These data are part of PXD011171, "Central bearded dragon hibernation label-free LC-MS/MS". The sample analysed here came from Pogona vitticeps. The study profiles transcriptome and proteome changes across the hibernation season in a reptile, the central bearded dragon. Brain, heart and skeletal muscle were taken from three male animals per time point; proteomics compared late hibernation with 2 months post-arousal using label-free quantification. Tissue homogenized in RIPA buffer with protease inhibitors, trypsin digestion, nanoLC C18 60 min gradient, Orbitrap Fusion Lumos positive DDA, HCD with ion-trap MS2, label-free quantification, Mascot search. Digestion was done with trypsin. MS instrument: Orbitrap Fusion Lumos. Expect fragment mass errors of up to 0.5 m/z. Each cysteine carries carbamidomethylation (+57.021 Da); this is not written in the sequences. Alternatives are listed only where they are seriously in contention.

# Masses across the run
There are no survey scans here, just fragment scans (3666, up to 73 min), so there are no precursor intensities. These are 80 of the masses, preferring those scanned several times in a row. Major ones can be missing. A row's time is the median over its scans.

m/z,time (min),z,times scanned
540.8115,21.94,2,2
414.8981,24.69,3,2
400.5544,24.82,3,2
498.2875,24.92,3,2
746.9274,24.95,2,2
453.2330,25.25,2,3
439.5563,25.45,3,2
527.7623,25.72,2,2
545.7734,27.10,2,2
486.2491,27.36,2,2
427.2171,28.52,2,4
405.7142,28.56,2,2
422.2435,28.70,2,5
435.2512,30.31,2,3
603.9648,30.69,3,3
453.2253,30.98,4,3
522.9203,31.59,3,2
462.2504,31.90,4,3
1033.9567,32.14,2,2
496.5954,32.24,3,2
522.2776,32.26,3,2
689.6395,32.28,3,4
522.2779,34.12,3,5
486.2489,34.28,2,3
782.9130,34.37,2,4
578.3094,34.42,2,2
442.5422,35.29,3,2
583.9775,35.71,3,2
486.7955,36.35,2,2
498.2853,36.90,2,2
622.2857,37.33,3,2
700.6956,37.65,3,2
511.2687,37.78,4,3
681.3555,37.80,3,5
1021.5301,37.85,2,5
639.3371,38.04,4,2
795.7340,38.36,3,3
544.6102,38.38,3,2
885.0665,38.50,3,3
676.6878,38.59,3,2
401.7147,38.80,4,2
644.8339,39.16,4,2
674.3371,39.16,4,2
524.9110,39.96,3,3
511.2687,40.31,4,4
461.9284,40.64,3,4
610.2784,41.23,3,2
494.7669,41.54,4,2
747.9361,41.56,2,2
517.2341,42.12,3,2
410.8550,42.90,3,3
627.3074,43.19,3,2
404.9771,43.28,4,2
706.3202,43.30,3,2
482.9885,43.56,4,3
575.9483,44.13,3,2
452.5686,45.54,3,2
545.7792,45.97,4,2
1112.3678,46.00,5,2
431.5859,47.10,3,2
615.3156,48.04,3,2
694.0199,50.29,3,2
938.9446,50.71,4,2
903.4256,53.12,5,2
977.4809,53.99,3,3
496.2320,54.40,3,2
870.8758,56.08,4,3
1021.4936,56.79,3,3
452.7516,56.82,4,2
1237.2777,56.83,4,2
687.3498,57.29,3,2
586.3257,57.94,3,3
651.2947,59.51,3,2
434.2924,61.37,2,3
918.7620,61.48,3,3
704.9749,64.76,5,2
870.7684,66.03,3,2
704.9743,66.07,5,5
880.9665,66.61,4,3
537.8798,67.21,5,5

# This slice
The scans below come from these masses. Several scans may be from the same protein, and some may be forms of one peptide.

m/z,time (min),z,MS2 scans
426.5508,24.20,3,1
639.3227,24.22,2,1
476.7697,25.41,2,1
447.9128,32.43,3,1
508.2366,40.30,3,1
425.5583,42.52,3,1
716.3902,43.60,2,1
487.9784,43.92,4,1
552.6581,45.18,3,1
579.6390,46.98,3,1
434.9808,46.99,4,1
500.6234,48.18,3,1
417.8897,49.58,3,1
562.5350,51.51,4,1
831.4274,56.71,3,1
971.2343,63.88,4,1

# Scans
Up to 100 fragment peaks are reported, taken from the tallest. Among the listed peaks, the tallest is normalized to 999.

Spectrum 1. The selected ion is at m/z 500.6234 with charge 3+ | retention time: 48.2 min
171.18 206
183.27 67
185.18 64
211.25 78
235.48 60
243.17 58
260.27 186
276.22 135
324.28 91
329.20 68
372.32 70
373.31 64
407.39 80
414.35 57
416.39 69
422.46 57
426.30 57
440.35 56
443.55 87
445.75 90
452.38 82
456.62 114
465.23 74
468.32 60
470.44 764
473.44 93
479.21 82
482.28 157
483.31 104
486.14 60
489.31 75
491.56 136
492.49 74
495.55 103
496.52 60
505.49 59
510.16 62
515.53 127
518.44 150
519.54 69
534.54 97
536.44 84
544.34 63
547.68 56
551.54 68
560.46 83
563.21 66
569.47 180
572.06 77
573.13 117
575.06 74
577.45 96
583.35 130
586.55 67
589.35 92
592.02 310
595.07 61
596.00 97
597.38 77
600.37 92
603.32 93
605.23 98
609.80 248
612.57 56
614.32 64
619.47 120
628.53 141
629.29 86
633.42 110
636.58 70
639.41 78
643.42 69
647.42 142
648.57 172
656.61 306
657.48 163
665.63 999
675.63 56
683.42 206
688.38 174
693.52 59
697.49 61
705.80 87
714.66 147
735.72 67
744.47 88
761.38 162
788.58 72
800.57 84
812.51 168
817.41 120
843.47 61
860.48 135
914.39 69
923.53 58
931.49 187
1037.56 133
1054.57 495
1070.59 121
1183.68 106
Top hit: AVFKGGQENVPILK
Reliability: 0.99
Could also be: -
Source protein: Sodium/potassium-transporting ATPase subunit alpha (ATP1A3, A0ABM5ETC5)
Ion assignments: 260.27 -> y2, 470.44 -> y4, 569.47 -> y5, 683.42 -> y6, 812.51 -> y7, 1054.57 -> y10, 592.02 -> y11(2+), 665.63 -> y12(2+), 171.18 -> b2, 560.46 -> b6, 688.38 -> b7, 817.41 -> b8, 931.49 -> b9, 452.38 -> y4-H2O, 923.53 -> y8-NH3, 1037.56 -> y10-NH3, 656.61 -> y12-H2O(2+)

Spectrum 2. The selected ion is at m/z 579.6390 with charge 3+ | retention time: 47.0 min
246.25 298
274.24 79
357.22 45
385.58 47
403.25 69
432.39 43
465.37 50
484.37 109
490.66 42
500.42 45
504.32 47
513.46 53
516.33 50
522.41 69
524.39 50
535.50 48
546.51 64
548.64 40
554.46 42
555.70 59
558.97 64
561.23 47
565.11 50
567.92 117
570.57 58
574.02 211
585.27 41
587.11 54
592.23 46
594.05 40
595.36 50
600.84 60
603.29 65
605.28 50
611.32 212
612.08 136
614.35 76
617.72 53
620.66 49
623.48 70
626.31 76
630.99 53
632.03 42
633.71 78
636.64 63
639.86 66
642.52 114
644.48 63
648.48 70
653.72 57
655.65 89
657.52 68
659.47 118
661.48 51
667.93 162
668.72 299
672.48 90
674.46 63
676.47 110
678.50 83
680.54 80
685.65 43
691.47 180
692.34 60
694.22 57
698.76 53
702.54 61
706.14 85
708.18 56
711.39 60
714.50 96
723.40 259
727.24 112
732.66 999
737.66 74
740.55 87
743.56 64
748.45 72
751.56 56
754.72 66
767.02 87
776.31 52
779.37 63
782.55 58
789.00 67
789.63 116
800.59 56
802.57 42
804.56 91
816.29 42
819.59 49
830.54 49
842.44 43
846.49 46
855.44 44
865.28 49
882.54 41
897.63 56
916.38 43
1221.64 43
Top hit: CIELSSGSVKLMREK
Reliability: 0.99
Could also be: -
Source protein: Sodium/potassium-transporting ATPase subunit alpha (ATP1A3, A0ABM5ETC5)
Ion assignments: 432.39 -> y3, 676.47 -> y5, 804.56 -> y6, 567.92 -> y10(2+), 1221.64 -> y11, 611.32 -> y11(2+), 667.93 -> y12(2+), 732.66 -> y13(2+), 274.24 -> b2, 403.25 -> b3, 516.33 -> b4, 603.29 -> b5, 246.25 -> a2, 574.02 -> p-H2O(3+)

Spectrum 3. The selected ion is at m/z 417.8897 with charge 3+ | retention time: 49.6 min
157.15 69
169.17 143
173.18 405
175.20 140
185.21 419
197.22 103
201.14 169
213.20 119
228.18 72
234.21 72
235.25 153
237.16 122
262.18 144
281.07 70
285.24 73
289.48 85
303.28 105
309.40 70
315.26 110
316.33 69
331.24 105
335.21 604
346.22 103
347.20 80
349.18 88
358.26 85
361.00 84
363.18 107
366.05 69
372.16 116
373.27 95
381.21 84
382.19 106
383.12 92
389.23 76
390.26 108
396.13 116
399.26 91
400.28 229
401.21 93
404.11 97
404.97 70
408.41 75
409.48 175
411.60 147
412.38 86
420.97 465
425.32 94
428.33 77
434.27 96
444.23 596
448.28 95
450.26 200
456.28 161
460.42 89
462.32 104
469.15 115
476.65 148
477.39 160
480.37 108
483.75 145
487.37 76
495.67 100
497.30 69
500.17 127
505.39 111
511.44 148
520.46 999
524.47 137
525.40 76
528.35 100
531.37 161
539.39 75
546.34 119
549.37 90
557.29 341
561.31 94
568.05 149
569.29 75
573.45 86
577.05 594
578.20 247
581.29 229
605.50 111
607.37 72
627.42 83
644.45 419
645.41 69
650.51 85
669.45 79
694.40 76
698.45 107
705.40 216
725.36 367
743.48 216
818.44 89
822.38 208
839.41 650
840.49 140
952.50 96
Top hit: VLSLNFKDCR
Reliability: 0.99
Could also be: -
Source protein: Ras GTPase-activating protein-binding protein 1 isoform X1 (G3BP1, A0A6J0V766)
Ion assignments: 175.20 -> y1, 335.21 -> y2, 725.36 -> y5, 363.18 -> y5(2+), 839.41 -> y6, 952.50 -> y7, 520.46 -> y8(2+), 577.05 -> y9(2+), 213.20 -> b2, 539.39 -> b9(2+), 157.15 -> y1-H2O, 561.31 -> y4-NH3, 185.21 -> a2, 450.26 -> y3 or b8-H2O(2+), 840.49 -> y6 isotope

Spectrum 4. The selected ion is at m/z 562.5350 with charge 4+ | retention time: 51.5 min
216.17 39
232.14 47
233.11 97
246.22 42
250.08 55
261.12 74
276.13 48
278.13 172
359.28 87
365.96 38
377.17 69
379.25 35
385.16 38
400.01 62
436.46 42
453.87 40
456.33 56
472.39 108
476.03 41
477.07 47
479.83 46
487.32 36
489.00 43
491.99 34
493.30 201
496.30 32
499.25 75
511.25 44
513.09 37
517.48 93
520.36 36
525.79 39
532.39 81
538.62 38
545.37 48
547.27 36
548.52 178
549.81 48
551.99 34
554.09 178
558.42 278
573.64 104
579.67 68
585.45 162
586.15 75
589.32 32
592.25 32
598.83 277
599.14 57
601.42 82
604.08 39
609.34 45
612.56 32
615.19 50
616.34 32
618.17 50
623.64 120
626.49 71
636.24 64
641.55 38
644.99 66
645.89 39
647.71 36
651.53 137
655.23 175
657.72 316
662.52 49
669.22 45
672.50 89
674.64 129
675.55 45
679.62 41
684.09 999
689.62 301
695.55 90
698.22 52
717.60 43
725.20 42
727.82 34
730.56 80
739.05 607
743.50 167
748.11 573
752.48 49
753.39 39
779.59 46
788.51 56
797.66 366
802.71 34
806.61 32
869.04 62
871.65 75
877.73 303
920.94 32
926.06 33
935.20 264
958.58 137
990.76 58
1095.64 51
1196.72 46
Top hit: YNTDCVQGLTHSKAAEILAR
Reliability: 0.99
Could also be: -
Source protein: Sodium/potassium-transporting ATPase subunit alpha (ATP1A3, A0ABM5ETC5)
Ion assignments: 246.22 -> y2, 359.28 -> y3, 472.39 -> y4, 601.42 -> y5, 672.50 -> y6, 743.50 -> y7, 871.65 -> y8, 958.58 -> y9, 1095.64 -> y10, 548.52 -> y10(2+), 1196.72 -> y11, 598.83 -> y11(2+), 684.09 -> y13(2+), 748.11 -> y14(2+), 797.66 -> y15(2+), 532.39 -> y15(3+), 877.73 -> y16(2+), 585.45 -> y16(3+), 935.20 -> y17(2+), 657.72 -> y18(3+), 695.55 -> y19(3+), 278.13 -> b2, 379.25 -> b3, 739.05 -> y14-H2O(2+), 655.23 -> y12(2+) or y6-NH3, 558.42 -> p-H2O(4+)

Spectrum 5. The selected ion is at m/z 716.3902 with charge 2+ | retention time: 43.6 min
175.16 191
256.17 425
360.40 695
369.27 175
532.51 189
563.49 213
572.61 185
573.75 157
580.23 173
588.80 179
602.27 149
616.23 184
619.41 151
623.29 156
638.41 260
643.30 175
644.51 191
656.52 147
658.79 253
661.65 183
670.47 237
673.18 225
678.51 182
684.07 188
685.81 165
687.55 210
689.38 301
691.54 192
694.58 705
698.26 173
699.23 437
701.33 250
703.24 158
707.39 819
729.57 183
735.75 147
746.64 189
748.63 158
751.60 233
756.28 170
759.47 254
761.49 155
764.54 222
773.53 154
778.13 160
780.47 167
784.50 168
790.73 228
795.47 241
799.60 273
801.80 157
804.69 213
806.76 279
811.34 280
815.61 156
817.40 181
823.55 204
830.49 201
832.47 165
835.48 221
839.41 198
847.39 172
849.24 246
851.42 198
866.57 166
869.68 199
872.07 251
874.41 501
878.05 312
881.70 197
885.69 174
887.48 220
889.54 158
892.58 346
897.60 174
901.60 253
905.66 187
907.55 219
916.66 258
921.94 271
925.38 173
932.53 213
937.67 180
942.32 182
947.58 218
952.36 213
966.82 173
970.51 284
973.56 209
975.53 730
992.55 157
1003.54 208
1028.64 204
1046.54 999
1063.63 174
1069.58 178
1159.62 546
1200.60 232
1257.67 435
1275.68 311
Top hit: GVVIATGDRTVMGR
Reliability: 0.99
Could also be: -
Source protein: Sodium/potassium-transporting ATPase subunit alpha (ATP1A3, A0ABM5ETC5)
Ion assignments: 175.16 -> y1, 563.49 -> y5, 992.55 -> y9, 1063.63 -> y10, 532.51 -> y10(2+), 1275.68 -> y12, 256.17 -> b3, 369.27 -> b4, 869.68 -> b9, 970.51 -> b10, 1069.58 -> b11, 1200.60 -> b12, 1257.67 -> b13, 851.42 -> b9-H2O, 707.39 -> p-H2O(2+)

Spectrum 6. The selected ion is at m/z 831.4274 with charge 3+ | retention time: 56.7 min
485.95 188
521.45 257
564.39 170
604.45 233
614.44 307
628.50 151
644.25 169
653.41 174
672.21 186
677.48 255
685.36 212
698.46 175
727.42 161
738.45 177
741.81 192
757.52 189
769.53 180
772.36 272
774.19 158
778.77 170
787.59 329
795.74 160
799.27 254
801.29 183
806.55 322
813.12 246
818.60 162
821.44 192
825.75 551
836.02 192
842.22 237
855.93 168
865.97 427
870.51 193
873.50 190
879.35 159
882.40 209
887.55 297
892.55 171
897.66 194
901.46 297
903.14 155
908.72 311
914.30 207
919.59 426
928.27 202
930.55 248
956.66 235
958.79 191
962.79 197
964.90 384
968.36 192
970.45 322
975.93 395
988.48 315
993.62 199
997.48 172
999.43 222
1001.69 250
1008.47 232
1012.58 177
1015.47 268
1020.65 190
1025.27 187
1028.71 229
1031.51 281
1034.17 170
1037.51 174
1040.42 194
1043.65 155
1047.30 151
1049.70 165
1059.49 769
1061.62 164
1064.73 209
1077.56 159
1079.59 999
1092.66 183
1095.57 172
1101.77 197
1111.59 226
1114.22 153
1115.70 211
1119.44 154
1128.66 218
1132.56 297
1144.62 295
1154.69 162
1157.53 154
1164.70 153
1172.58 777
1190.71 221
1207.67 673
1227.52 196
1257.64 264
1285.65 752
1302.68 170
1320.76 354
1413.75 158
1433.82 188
Top hit: RDVAGDASESALLKCIELSSGSVK
Reliability: 0.99
Could also be: -
Source protein: Sodium/potassium-transporting ATPase subunit alpha (ATP1A3, A0ABM5ETC5)
Ion assignments: 564.39 -> y6, 677.48 -> y7, 806.55 -> y8, 919.59 -> y9, 1079.59 -> y10, 1207.67 -> y11, 1320.76 -> y12, 1433.82 -> y13, 997.48 -> y19(2+), 614.44 -> b6, 685.36 -> b7, 772.36 -> b8, 901.46 -> b9, 988.48 -> b10, 1059.49 -> b11, 1172.58 -> b12, 1285.65 -> b13, 1413.75 -> b14, 787.59 -> b15(2+), 908.72 -> b17(2+), 964.90 -> b18(2+), 1008.47 -> b19(2+), 970.45 -> b10-H2O, 1061.62 -> y21(2+) or y10-H2O, 825.75 -> p-H2O(3+)

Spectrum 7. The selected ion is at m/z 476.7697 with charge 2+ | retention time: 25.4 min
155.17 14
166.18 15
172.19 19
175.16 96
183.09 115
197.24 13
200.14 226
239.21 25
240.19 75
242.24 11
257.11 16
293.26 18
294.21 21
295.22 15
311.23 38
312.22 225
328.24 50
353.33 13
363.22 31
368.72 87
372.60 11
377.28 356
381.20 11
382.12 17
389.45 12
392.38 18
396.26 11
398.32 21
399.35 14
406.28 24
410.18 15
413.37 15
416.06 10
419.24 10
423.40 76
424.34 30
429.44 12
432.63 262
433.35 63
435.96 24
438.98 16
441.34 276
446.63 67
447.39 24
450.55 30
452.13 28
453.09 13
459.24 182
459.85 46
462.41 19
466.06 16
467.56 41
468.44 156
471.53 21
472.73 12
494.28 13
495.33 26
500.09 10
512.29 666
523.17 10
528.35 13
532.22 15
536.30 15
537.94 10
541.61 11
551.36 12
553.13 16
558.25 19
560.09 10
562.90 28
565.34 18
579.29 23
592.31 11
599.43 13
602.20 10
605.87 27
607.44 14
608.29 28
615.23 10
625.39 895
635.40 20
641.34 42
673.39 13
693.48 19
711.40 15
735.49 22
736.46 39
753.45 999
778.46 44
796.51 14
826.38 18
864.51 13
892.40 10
Top hit: AQKIAEHR
Reliability: 0.99
Could also be: -
Source protein: Hsc70-interacting protein (ST13, A0A6J0T800)
Ion assignments: 175.16 -> y1, 312.22 -> y2, 512.29 -> y4, 625.39 -> y5, 753.45 -> y6, 377.28 -> y6(2+), 200.14 -> b2, 328.24 -> b3, 641.34 -> b6, 778.46 -> b7, 294.21 -> y2-H2O, 608.29 -> y5-NH3, 735.49 -> y6-H2O, 736.46 -> y6-NH3, 183.09 -> b2-NH3, 311.23 -> b3-NH3, 441.34 -> b4 or y3

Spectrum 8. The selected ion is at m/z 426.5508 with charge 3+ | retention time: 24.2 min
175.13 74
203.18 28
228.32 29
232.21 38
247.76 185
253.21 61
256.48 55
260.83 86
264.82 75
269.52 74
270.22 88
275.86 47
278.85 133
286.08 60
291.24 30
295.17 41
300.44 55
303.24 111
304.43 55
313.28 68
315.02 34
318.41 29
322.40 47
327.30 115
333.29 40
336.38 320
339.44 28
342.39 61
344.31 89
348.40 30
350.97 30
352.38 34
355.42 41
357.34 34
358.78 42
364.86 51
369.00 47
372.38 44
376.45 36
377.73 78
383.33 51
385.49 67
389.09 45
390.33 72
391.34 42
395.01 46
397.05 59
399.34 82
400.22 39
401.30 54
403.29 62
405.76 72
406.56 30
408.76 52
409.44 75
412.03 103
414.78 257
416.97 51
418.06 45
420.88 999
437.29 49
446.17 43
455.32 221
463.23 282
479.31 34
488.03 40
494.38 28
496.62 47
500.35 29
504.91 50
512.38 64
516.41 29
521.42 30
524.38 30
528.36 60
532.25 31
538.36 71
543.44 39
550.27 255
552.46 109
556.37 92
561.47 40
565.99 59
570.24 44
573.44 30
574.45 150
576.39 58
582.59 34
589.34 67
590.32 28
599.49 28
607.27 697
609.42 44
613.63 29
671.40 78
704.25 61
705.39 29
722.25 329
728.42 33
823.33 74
Top hit: IRGKTDGSCQR
Reliability: 0.99
Could also be: -
Source protein: Stromal cell-derived factor 2-like protein 1 (SDF2L1, A0A6J0V5G3)
Ion assignments: 175.13 -> y1, 303.24 -> y2, 463.23 -> y3, 550.27 -> y4, 607.27 -> y5, 722.25 -> y6, 823.33 -> y7, 412.03 -> y7(2+), 270.22 -> b2, 455.32 -> b4, 556.37 -> b5, 278.85 -> b5(2+), 671.40 -> b6, 336.38 -> b6(2+), 728.42 -> b7, 552.46 -> b10(2+), 399.34 -> b8-H2O(2+), 327.30 -> b3 or b6-H2O(2+), 420.88 -> p-H2O(3+)

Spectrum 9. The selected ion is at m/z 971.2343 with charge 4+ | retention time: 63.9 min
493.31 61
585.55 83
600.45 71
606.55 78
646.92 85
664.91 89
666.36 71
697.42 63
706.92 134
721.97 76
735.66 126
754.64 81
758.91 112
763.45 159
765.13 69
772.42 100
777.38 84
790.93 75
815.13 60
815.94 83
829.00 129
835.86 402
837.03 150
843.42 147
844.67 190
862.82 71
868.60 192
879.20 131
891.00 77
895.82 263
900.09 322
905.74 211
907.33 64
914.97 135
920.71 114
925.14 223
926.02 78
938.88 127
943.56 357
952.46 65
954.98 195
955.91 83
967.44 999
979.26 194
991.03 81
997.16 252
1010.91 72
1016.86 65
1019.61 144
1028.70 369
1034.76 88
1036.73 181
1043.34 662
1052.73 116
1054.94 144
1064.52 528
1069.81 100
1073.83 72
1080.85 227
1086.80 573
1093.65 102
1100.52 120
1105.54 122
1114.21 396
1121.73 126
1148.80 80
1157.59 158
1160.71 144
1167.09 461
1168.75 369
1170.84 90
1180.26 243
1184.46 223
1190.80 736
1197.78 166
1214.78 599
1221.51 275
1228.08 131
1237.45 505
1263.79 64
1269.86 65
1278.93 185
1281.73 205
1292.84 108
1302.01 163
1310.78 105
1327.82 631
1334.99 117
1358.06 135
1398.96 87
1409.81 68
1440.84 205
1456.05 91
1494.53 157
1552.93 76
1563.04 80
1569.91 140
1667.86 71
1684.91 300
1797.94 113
Top hit: DAKACVIHGTDLKDMTAEQIDEILQNHTEIVFAR
Reliability: 0.99
Could also be: -
Source protein: Sodium/potassium-transporting ATPase subunit alpha (ATP1A3, A0ABM5ETC5)
Ion assignments: 835.86 -> y7, 1086.80 -> y9, 1214.78 -> y10, 1327.82 -> y11, 1440.84 -> y12, 1569.91 -> y13, 1684.91 -> y14, 1797.94 -> y15, 1114.21 -> y19(2+), 1237.45 -> y21(2+), 1358.06 -> y23(2+), 1494.53 -> y26(2+), 1563.04 -> y27(2+), 952.46 -> b9, 1168.75 -> b11, 1281.73 -> b12, 1409.81 -> b13, 879.20 -> b16(2+), 979.26 -> b18(2+), 1043.34 -> b19(2+), 815.13 -> b22(3+), 1334.99 -> b24(2+), 1398.96 -> b25(2+), 1456.05 -> b26(2+), 1016.86 -> b27(3+), 1093.65 -> b29(3+), 1197.78 -> y10-NH3, 1310.78 -> y11-NH3, 1552.93 -> y13-NH3, 1667.86 -> y14-NH3, 1263.79 -> b12-H2O, 905.74 -> b17-H2O(2+) or y23(3+), 837.03 -> y7 isotope

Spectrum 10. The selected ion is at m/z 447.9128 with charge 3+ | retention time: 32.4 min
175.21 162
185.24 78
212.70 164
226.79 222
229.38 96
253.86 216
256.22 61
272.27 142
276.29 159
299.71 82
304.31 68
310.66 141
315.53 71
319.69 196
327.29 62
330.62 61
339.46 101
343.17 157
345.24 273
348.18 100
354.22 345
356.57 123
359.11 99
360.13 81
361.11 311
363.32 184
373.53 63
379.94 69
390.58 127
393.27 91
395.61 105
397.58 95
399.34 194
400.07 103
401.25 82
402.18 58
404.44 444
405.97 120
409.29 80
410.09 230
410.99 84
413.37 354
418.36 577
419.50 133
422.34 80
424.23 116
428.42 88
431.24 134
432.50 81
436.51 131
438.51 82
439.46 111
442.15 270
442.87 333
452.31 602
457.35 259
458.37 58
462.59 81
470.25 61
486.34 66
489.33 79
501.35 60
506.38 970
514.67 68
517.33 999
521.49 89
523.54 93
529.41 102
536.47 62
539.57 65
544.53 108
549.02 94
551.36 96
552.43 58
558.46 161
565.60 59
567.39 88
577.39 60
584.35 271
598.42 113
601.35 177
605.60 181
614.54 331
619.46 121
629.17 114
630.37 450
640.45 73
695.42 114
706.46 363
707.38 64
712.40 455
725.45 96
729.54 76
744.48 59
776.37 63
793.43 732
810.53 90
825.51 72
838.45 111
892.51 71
Top hit: NPRTDKLVNER
Reliability: 0.95
Could also be: -
Source protein: Sodium/potassium-transporting ATPase subunit alpha (ATP1A3, A0ABM5ETC5)
Ion assignments: 175.21 -> y1, 304.31 -> y2, 418.36 -> y3, 517.33 -> y4, 630.37 -> y5, 379.94 -> y6(2+), 614.54 -> y10(2+), 712.40 -> b6, 825.51 -> b7, 413.37 -> b7(2+), 452.31 -> b4-NH3, 584.35 -> b5 or b10(2+), 419.50 -> y3 isotope

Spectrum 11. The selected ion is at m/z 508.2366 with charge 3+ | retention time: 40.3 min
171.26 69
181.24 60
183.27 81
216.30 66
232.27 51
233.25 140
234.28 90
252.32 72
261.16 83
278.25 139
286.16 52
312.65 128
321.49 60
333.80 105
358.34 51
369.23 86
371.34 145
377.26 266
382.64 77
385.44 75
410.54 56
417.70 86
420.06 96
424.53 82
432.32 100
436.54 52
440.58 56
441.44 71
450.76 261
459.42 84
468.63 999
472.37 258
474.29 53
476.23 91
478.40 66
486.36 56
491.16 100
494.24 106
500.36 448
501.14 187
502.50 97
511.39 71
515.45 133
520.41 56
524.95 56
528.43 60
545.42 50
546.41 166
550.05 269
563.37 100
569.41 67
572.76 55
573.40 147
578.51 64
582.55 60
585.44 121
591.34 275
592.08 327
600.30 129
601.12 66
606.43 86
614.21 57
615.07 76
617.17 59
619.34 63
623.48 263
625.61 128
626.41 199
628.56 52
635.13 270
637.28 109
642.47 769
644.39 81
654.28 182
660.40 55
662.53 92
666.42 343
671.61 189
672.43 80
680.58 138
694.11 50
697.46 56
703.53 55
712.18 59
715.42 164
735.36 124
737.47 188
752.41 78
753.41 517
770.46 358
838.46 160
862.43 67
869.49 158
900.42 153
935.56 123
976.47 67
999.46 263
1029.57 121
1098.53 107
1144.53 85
Relative to scan 4, this peptide measures about 724.42 Da lighter. Recurring here: that scan's b2. Shifted by that mass, divided by the ion's charge: that scan's y10 to 371.34 (y3 here), y11 to 472.37 (y4 here), y16(2+) to 515.45 (y9(2+) here), y17(2+) to 572.76 (y10(2+) here).
Top hit: YNTDCVQGLTHSK
Reliability: 0.99
Could also be: -
Source protein: Sodium/potassium-transporting ATPase subunit alpha (ATP1A3, A0ABM5ETC5)
Ion assignments: 371.34 -> y3, 472.37 -> y4, 585.44 -> y5, 642.47 -> y6, 770.46 -> y7, 869.49 -> y8, 1029.57 -> y9, 515.45 -> y9(2+), 1144.53 -> y10, 572.76 -> y10(2+), 623.48 -> y11(2+), 680.58 -> y12(2+), 278.25 -> b2, 494.24 -> b4, 654.28 -> b5, 753.41 -> b6, 441.44 -> b7(2+), 216.30 -> y2-H2O, 261.16 -> b2-NH3, 476.23 -> b4-H2O, 637.28 -> b5-NH3, 735.36 -> b6-H2O, 432.32 -> b7-H2O(2+), 502.50 -> p-H2O(3+)

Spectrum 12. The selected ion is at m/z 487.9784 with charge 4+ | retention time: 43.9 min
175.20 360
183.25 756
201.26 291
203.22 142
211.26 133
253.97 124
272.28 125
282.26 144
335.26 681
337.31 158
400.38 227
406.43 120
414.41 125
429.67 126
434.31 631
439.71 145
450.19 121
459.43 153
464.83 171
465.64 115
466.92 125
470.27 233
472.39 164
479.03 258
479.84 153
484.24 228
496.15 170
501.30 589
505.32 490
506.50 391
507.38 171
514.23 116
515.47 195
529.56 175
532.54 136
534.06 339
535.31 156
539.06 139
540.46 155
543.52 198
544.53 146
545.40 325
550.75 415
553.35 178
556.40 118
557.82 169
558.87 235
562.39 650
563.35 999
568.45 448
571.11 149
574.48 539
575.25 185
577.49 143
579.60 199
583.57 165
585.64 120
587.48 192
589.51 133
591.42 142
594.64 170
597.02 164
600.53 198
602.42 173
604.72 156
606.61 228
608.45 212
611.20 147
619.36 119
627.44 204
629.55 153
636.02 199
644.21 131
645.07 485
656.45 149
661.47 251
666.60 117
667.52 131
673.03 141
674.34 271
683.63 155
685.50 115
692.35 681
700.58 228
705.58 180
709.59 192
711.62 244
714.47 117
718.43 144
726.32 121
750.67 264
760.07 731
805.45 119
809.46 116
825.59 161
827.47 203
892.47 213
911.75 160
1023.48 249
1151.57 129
Top hit: EVAMTEHKMSIEEVCR
Reliability: 0.99
Could also be: -
Source protein: Sodium/potassium-transporting ATPase subunit alpha (ATP1A3, A0ABM5ETC5)
Ion assignments: 175.20 -> y1, 335.26 -> y2, 434.31 -> y3, 563.35 -> y4, 692.35 -> y5, 805.45 -> y6, 892.47 -> y7, 1023.48 -> y8, 1151.57 -> y9, 645.07 -> y10(2+), 709.59 -> y11(2+), 760.07 -> y12(2+), 825.59 -> y13(2+), 550.75 -> y13(3+), 574.48 -> y14(3+), 529.56 -> b9(2+), 629.55 -> b11(2+), 674.34 -> y5-H2O, 272.28 -> a3, 282.26 -> b3-H2O or y4(2+)

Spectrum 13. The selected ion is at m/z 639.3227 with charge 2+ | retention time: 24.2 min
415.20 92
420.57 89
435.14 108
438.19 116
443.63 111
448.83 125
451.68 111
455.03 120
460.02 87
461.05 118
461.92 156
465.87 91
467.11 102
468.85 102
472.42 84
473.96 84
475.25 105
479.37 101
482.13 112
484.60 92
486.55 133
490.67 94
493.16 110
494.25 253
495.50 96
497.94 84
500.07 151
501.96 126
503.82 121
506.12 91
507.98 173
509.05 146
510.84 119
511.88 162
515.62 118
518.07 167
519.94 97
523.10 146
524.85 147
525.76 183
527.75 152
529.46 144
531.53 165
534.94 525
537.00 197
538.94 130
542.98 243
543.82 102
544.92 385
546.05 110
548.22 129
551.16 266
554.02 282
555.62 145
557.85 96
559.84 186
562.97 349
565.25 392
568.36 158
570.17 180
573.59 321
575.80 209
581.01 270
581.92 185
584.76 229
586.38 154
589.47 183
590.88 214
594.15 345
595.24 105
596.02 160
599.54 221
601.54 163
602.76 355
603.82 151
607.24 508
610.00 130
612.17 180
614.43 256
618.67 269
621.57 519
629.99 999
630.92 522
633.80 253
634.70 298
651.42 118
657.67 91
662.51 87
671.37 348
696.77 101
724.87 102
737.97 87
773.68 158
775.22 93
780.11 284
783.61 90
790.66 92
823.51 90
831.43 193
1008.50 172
Top hit: IRGKTDGSCQR
Reliability: 0.75
Could also be: -
Source protein: Stromal cell-derived factor 2-like protein 1 (SDF2L1, A0A6J0V5G3), if the peptide is right
Ion assignments: 607.24 -> y5, 1008.50 -> y9, 671.37 -> b6, 438.19 -> b4-NH3, 629.99 -> p-H2O(2+)

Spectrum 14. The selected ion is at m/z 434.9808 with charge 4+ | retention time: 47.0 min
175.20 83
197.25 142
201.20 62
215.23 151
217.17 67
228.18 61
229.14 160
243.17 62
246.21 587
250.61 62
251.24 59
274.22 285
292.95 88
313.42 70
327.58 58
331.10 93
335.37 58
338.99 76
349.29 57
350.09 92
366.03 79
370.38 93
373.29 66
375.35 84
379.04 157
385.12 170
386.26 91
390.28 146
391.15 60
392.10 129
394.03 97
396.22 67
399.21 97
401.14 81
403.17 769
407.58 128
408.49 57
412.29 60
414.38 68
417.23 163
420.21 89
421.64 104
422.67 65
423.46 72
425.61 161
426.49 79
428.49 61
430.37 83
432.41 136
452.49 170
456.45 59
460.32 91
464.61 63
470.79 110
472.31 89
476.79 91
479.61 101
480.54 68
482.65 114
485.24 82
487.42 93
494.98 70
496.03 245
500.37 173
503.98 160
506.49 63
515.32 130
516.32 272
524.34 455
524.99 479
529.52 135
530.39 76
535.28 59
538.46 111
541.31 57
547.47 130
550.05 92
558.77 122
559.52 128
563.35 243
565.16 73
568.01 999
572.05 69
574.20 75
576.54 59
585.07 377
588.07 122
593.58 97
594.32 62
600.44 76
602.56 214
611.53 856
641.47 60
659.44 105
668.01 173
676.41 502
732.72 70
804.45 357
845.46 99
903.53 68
Same neutral mass as scan 2, at another charge and at about the same time. The peaks in common include scan 2's b3, b4, y3, y5, y6, y10(2+), y11(2+) and y12(2+).
Top hit: CIELSSGSVKLMREK
Reliability: 0.99
Could also be: -
Source protein: Sodium/potassium-transporting ATPase subunit alpha (ATP1A3, A0ABM5ETC5)
Ion assignments: 432.41 -> y3, 563.35 -> y4, 676.41 -> y5, 804.45 -> y6, 903.53 -> y7, 452.49 -> y7(2+), 496.03 -> y8(2+), 524.34 -> y9(2+), 568.01 -> y10(2+), 611.53 -> y11(2+), 668.01 -> y12(2+), 274.22 -> b2, 403.17 -> b3, 516.32 -> b4, 588.07 -> b11(2+), 414.38 -> y3-H2O, 246.21 -> a2

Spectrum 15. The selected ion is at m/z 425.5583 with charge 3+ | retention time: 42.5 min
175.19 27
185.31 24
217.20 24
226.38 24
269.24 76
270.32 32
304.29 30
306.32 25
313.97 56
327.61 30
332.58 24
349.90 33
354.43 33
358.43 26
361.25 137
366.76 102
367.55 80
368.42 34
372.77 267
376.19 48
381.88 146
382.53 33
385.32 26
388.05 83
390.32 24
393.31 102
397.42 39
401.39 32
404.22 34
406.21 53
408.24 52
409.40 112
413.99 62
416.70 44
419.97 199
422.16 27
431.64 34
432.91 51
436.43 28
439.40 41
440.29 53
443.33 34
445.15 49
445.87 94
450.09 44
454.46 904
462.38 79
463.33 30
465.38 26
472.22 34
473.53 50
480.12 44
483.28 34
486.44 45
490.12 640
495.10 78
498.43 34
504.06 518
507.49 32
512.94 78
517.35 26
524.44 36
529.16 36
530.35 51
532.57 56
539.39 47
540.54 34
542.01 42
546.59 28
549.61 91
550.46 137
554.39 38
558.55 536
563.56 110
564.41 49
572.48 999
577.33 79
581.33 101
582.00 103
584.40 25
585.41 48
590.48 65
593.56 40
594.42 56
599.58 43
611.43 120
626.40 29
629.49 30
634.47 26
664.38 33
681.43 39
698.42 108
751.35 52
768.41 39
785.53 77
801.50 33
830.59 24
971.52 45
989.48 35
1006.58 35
Top hit: no peptide assigned

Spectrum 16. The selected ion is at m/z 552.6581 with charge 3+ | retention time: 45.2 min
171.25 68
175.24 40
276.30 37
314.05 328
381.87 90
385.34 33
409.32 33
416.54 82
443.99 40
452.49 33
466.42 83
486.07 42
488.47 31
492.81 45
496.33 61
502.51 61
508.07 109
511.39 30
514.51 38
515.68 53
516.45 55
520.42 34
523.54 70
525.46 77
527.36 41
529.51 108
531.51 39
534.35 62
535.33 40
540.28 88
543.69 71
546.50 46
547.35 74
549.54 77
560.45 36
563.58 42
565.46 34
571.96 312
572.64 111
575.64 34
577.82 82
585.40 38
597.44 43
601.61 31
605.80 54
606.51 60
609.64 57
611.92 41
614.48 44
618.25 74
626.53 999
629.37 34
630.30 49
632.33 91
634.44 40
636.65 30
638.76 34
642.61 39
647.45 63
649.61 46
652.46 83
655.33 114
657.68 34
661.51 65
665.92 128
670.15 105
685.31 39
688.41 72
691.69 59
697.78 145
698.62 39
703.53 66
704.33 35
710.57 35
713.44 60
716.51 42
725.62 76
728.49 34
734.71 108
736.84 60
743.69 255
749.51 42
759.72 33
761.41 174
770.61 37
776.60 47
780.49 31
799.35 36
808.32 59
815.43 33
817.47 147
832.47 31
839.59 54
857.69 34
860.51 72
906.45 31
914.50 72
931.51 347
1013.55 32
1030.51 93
Against scan 1, the neutral mass is about 156.10 Da heavier. Shared peaks include scan 1's b2, b6, b7, b8 and b9. Shifted by that mass, divided by the ion's charge: scan 1's y2 to 416.54 (y3 here), y4 to 626.53 (y5 here), y5 to 725.62 (y6 here), y6 to 839.59 (y7 here), y11(2+) to 670.15 (y12(2+) here).
Top hit: AVFKGGQENVPILKR
Reliability: 0.99
Could also be: -
Source protein: Sodium/potassium-transporting ATPase subunit alpha (ATP1A3, A0ABM5ETC5)
Ion assignments: 175.24 -> y1, 416.54 -> y3, 529.51 -> y4, 626.53 -> y5, 314.05 -> y5(2+), 725.62 -> y6, 839.59 -> y7, 577.82 -> y10(2+), 670.15 -> y12(2+), 743.69 -> y13(2+), 171.25 -> b2, 560.45 -> b6, 688.41 -> b7, 817.47 -> b8, 931.51 -> b9, 466.42 -> b9(2+), 1030.51 -> b10, 734.71 -> y13-H2O(2+)

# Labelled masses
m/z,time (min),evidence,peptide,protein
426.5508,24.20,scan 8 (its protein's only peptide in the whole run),IRGKTDGSCQR,SDF2L1 (rests on one peptide)
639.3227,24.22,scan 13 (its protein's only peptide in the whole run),IRGKTDGSCQR (uncertain),"SDF2L1, if the peptide is right (rests on one peptide)"
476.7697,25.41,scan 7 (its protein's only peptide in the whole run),AQKIAEHR,ST13 (rests on one peptide)
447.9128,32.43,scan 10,NPRTDKLVNER,ATP1A3
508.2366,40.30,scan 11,YNTDCVQGLTHSK,ATP1A3
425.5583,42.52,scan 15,no label,-
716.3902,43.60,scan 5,GVVIATGDRTVMGR,ATP1A3
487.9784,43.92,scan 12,EVAMTEHKMSIEEVCR,ATP1A3
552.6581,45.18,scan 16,AVFKGGQENVPILKR,ATP1A3
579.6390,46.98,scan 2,CIELSSGSVKLMREK,ATP1A3
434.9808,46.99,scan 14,CIELSSGSVKLMREK,ATP1A3
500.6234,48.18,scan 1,AVFKGGQENVPILK,ATP1A3
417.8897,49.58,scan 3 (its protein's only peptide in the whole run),VLSLNFKDCR,G3BP1 (rests on one peptide)
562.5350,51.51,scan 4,YNTDCVQGLTHSKAAEILAR,ATP1A3
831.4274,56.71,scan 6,RDVAGDASESALLKCIELSSGSVK,ATP1A3
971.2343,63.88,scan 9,DAKACVIHGTDLKDMTAEQIDEILQNHTEIVFAR,ATP1A3

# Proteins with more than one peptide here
- Scans 1, 2, 4, 5, 6, 9, 10, 11, 12, 14 and 16: 10 peptides of Sodium/potassium-transporting ATPase subunit alpha (ATP1A3, A0ABM5ETC5). These scans cover residues 42-57, 59-78, 260-273, 435-477, 663-696 and 842-852 of its 1027 residues.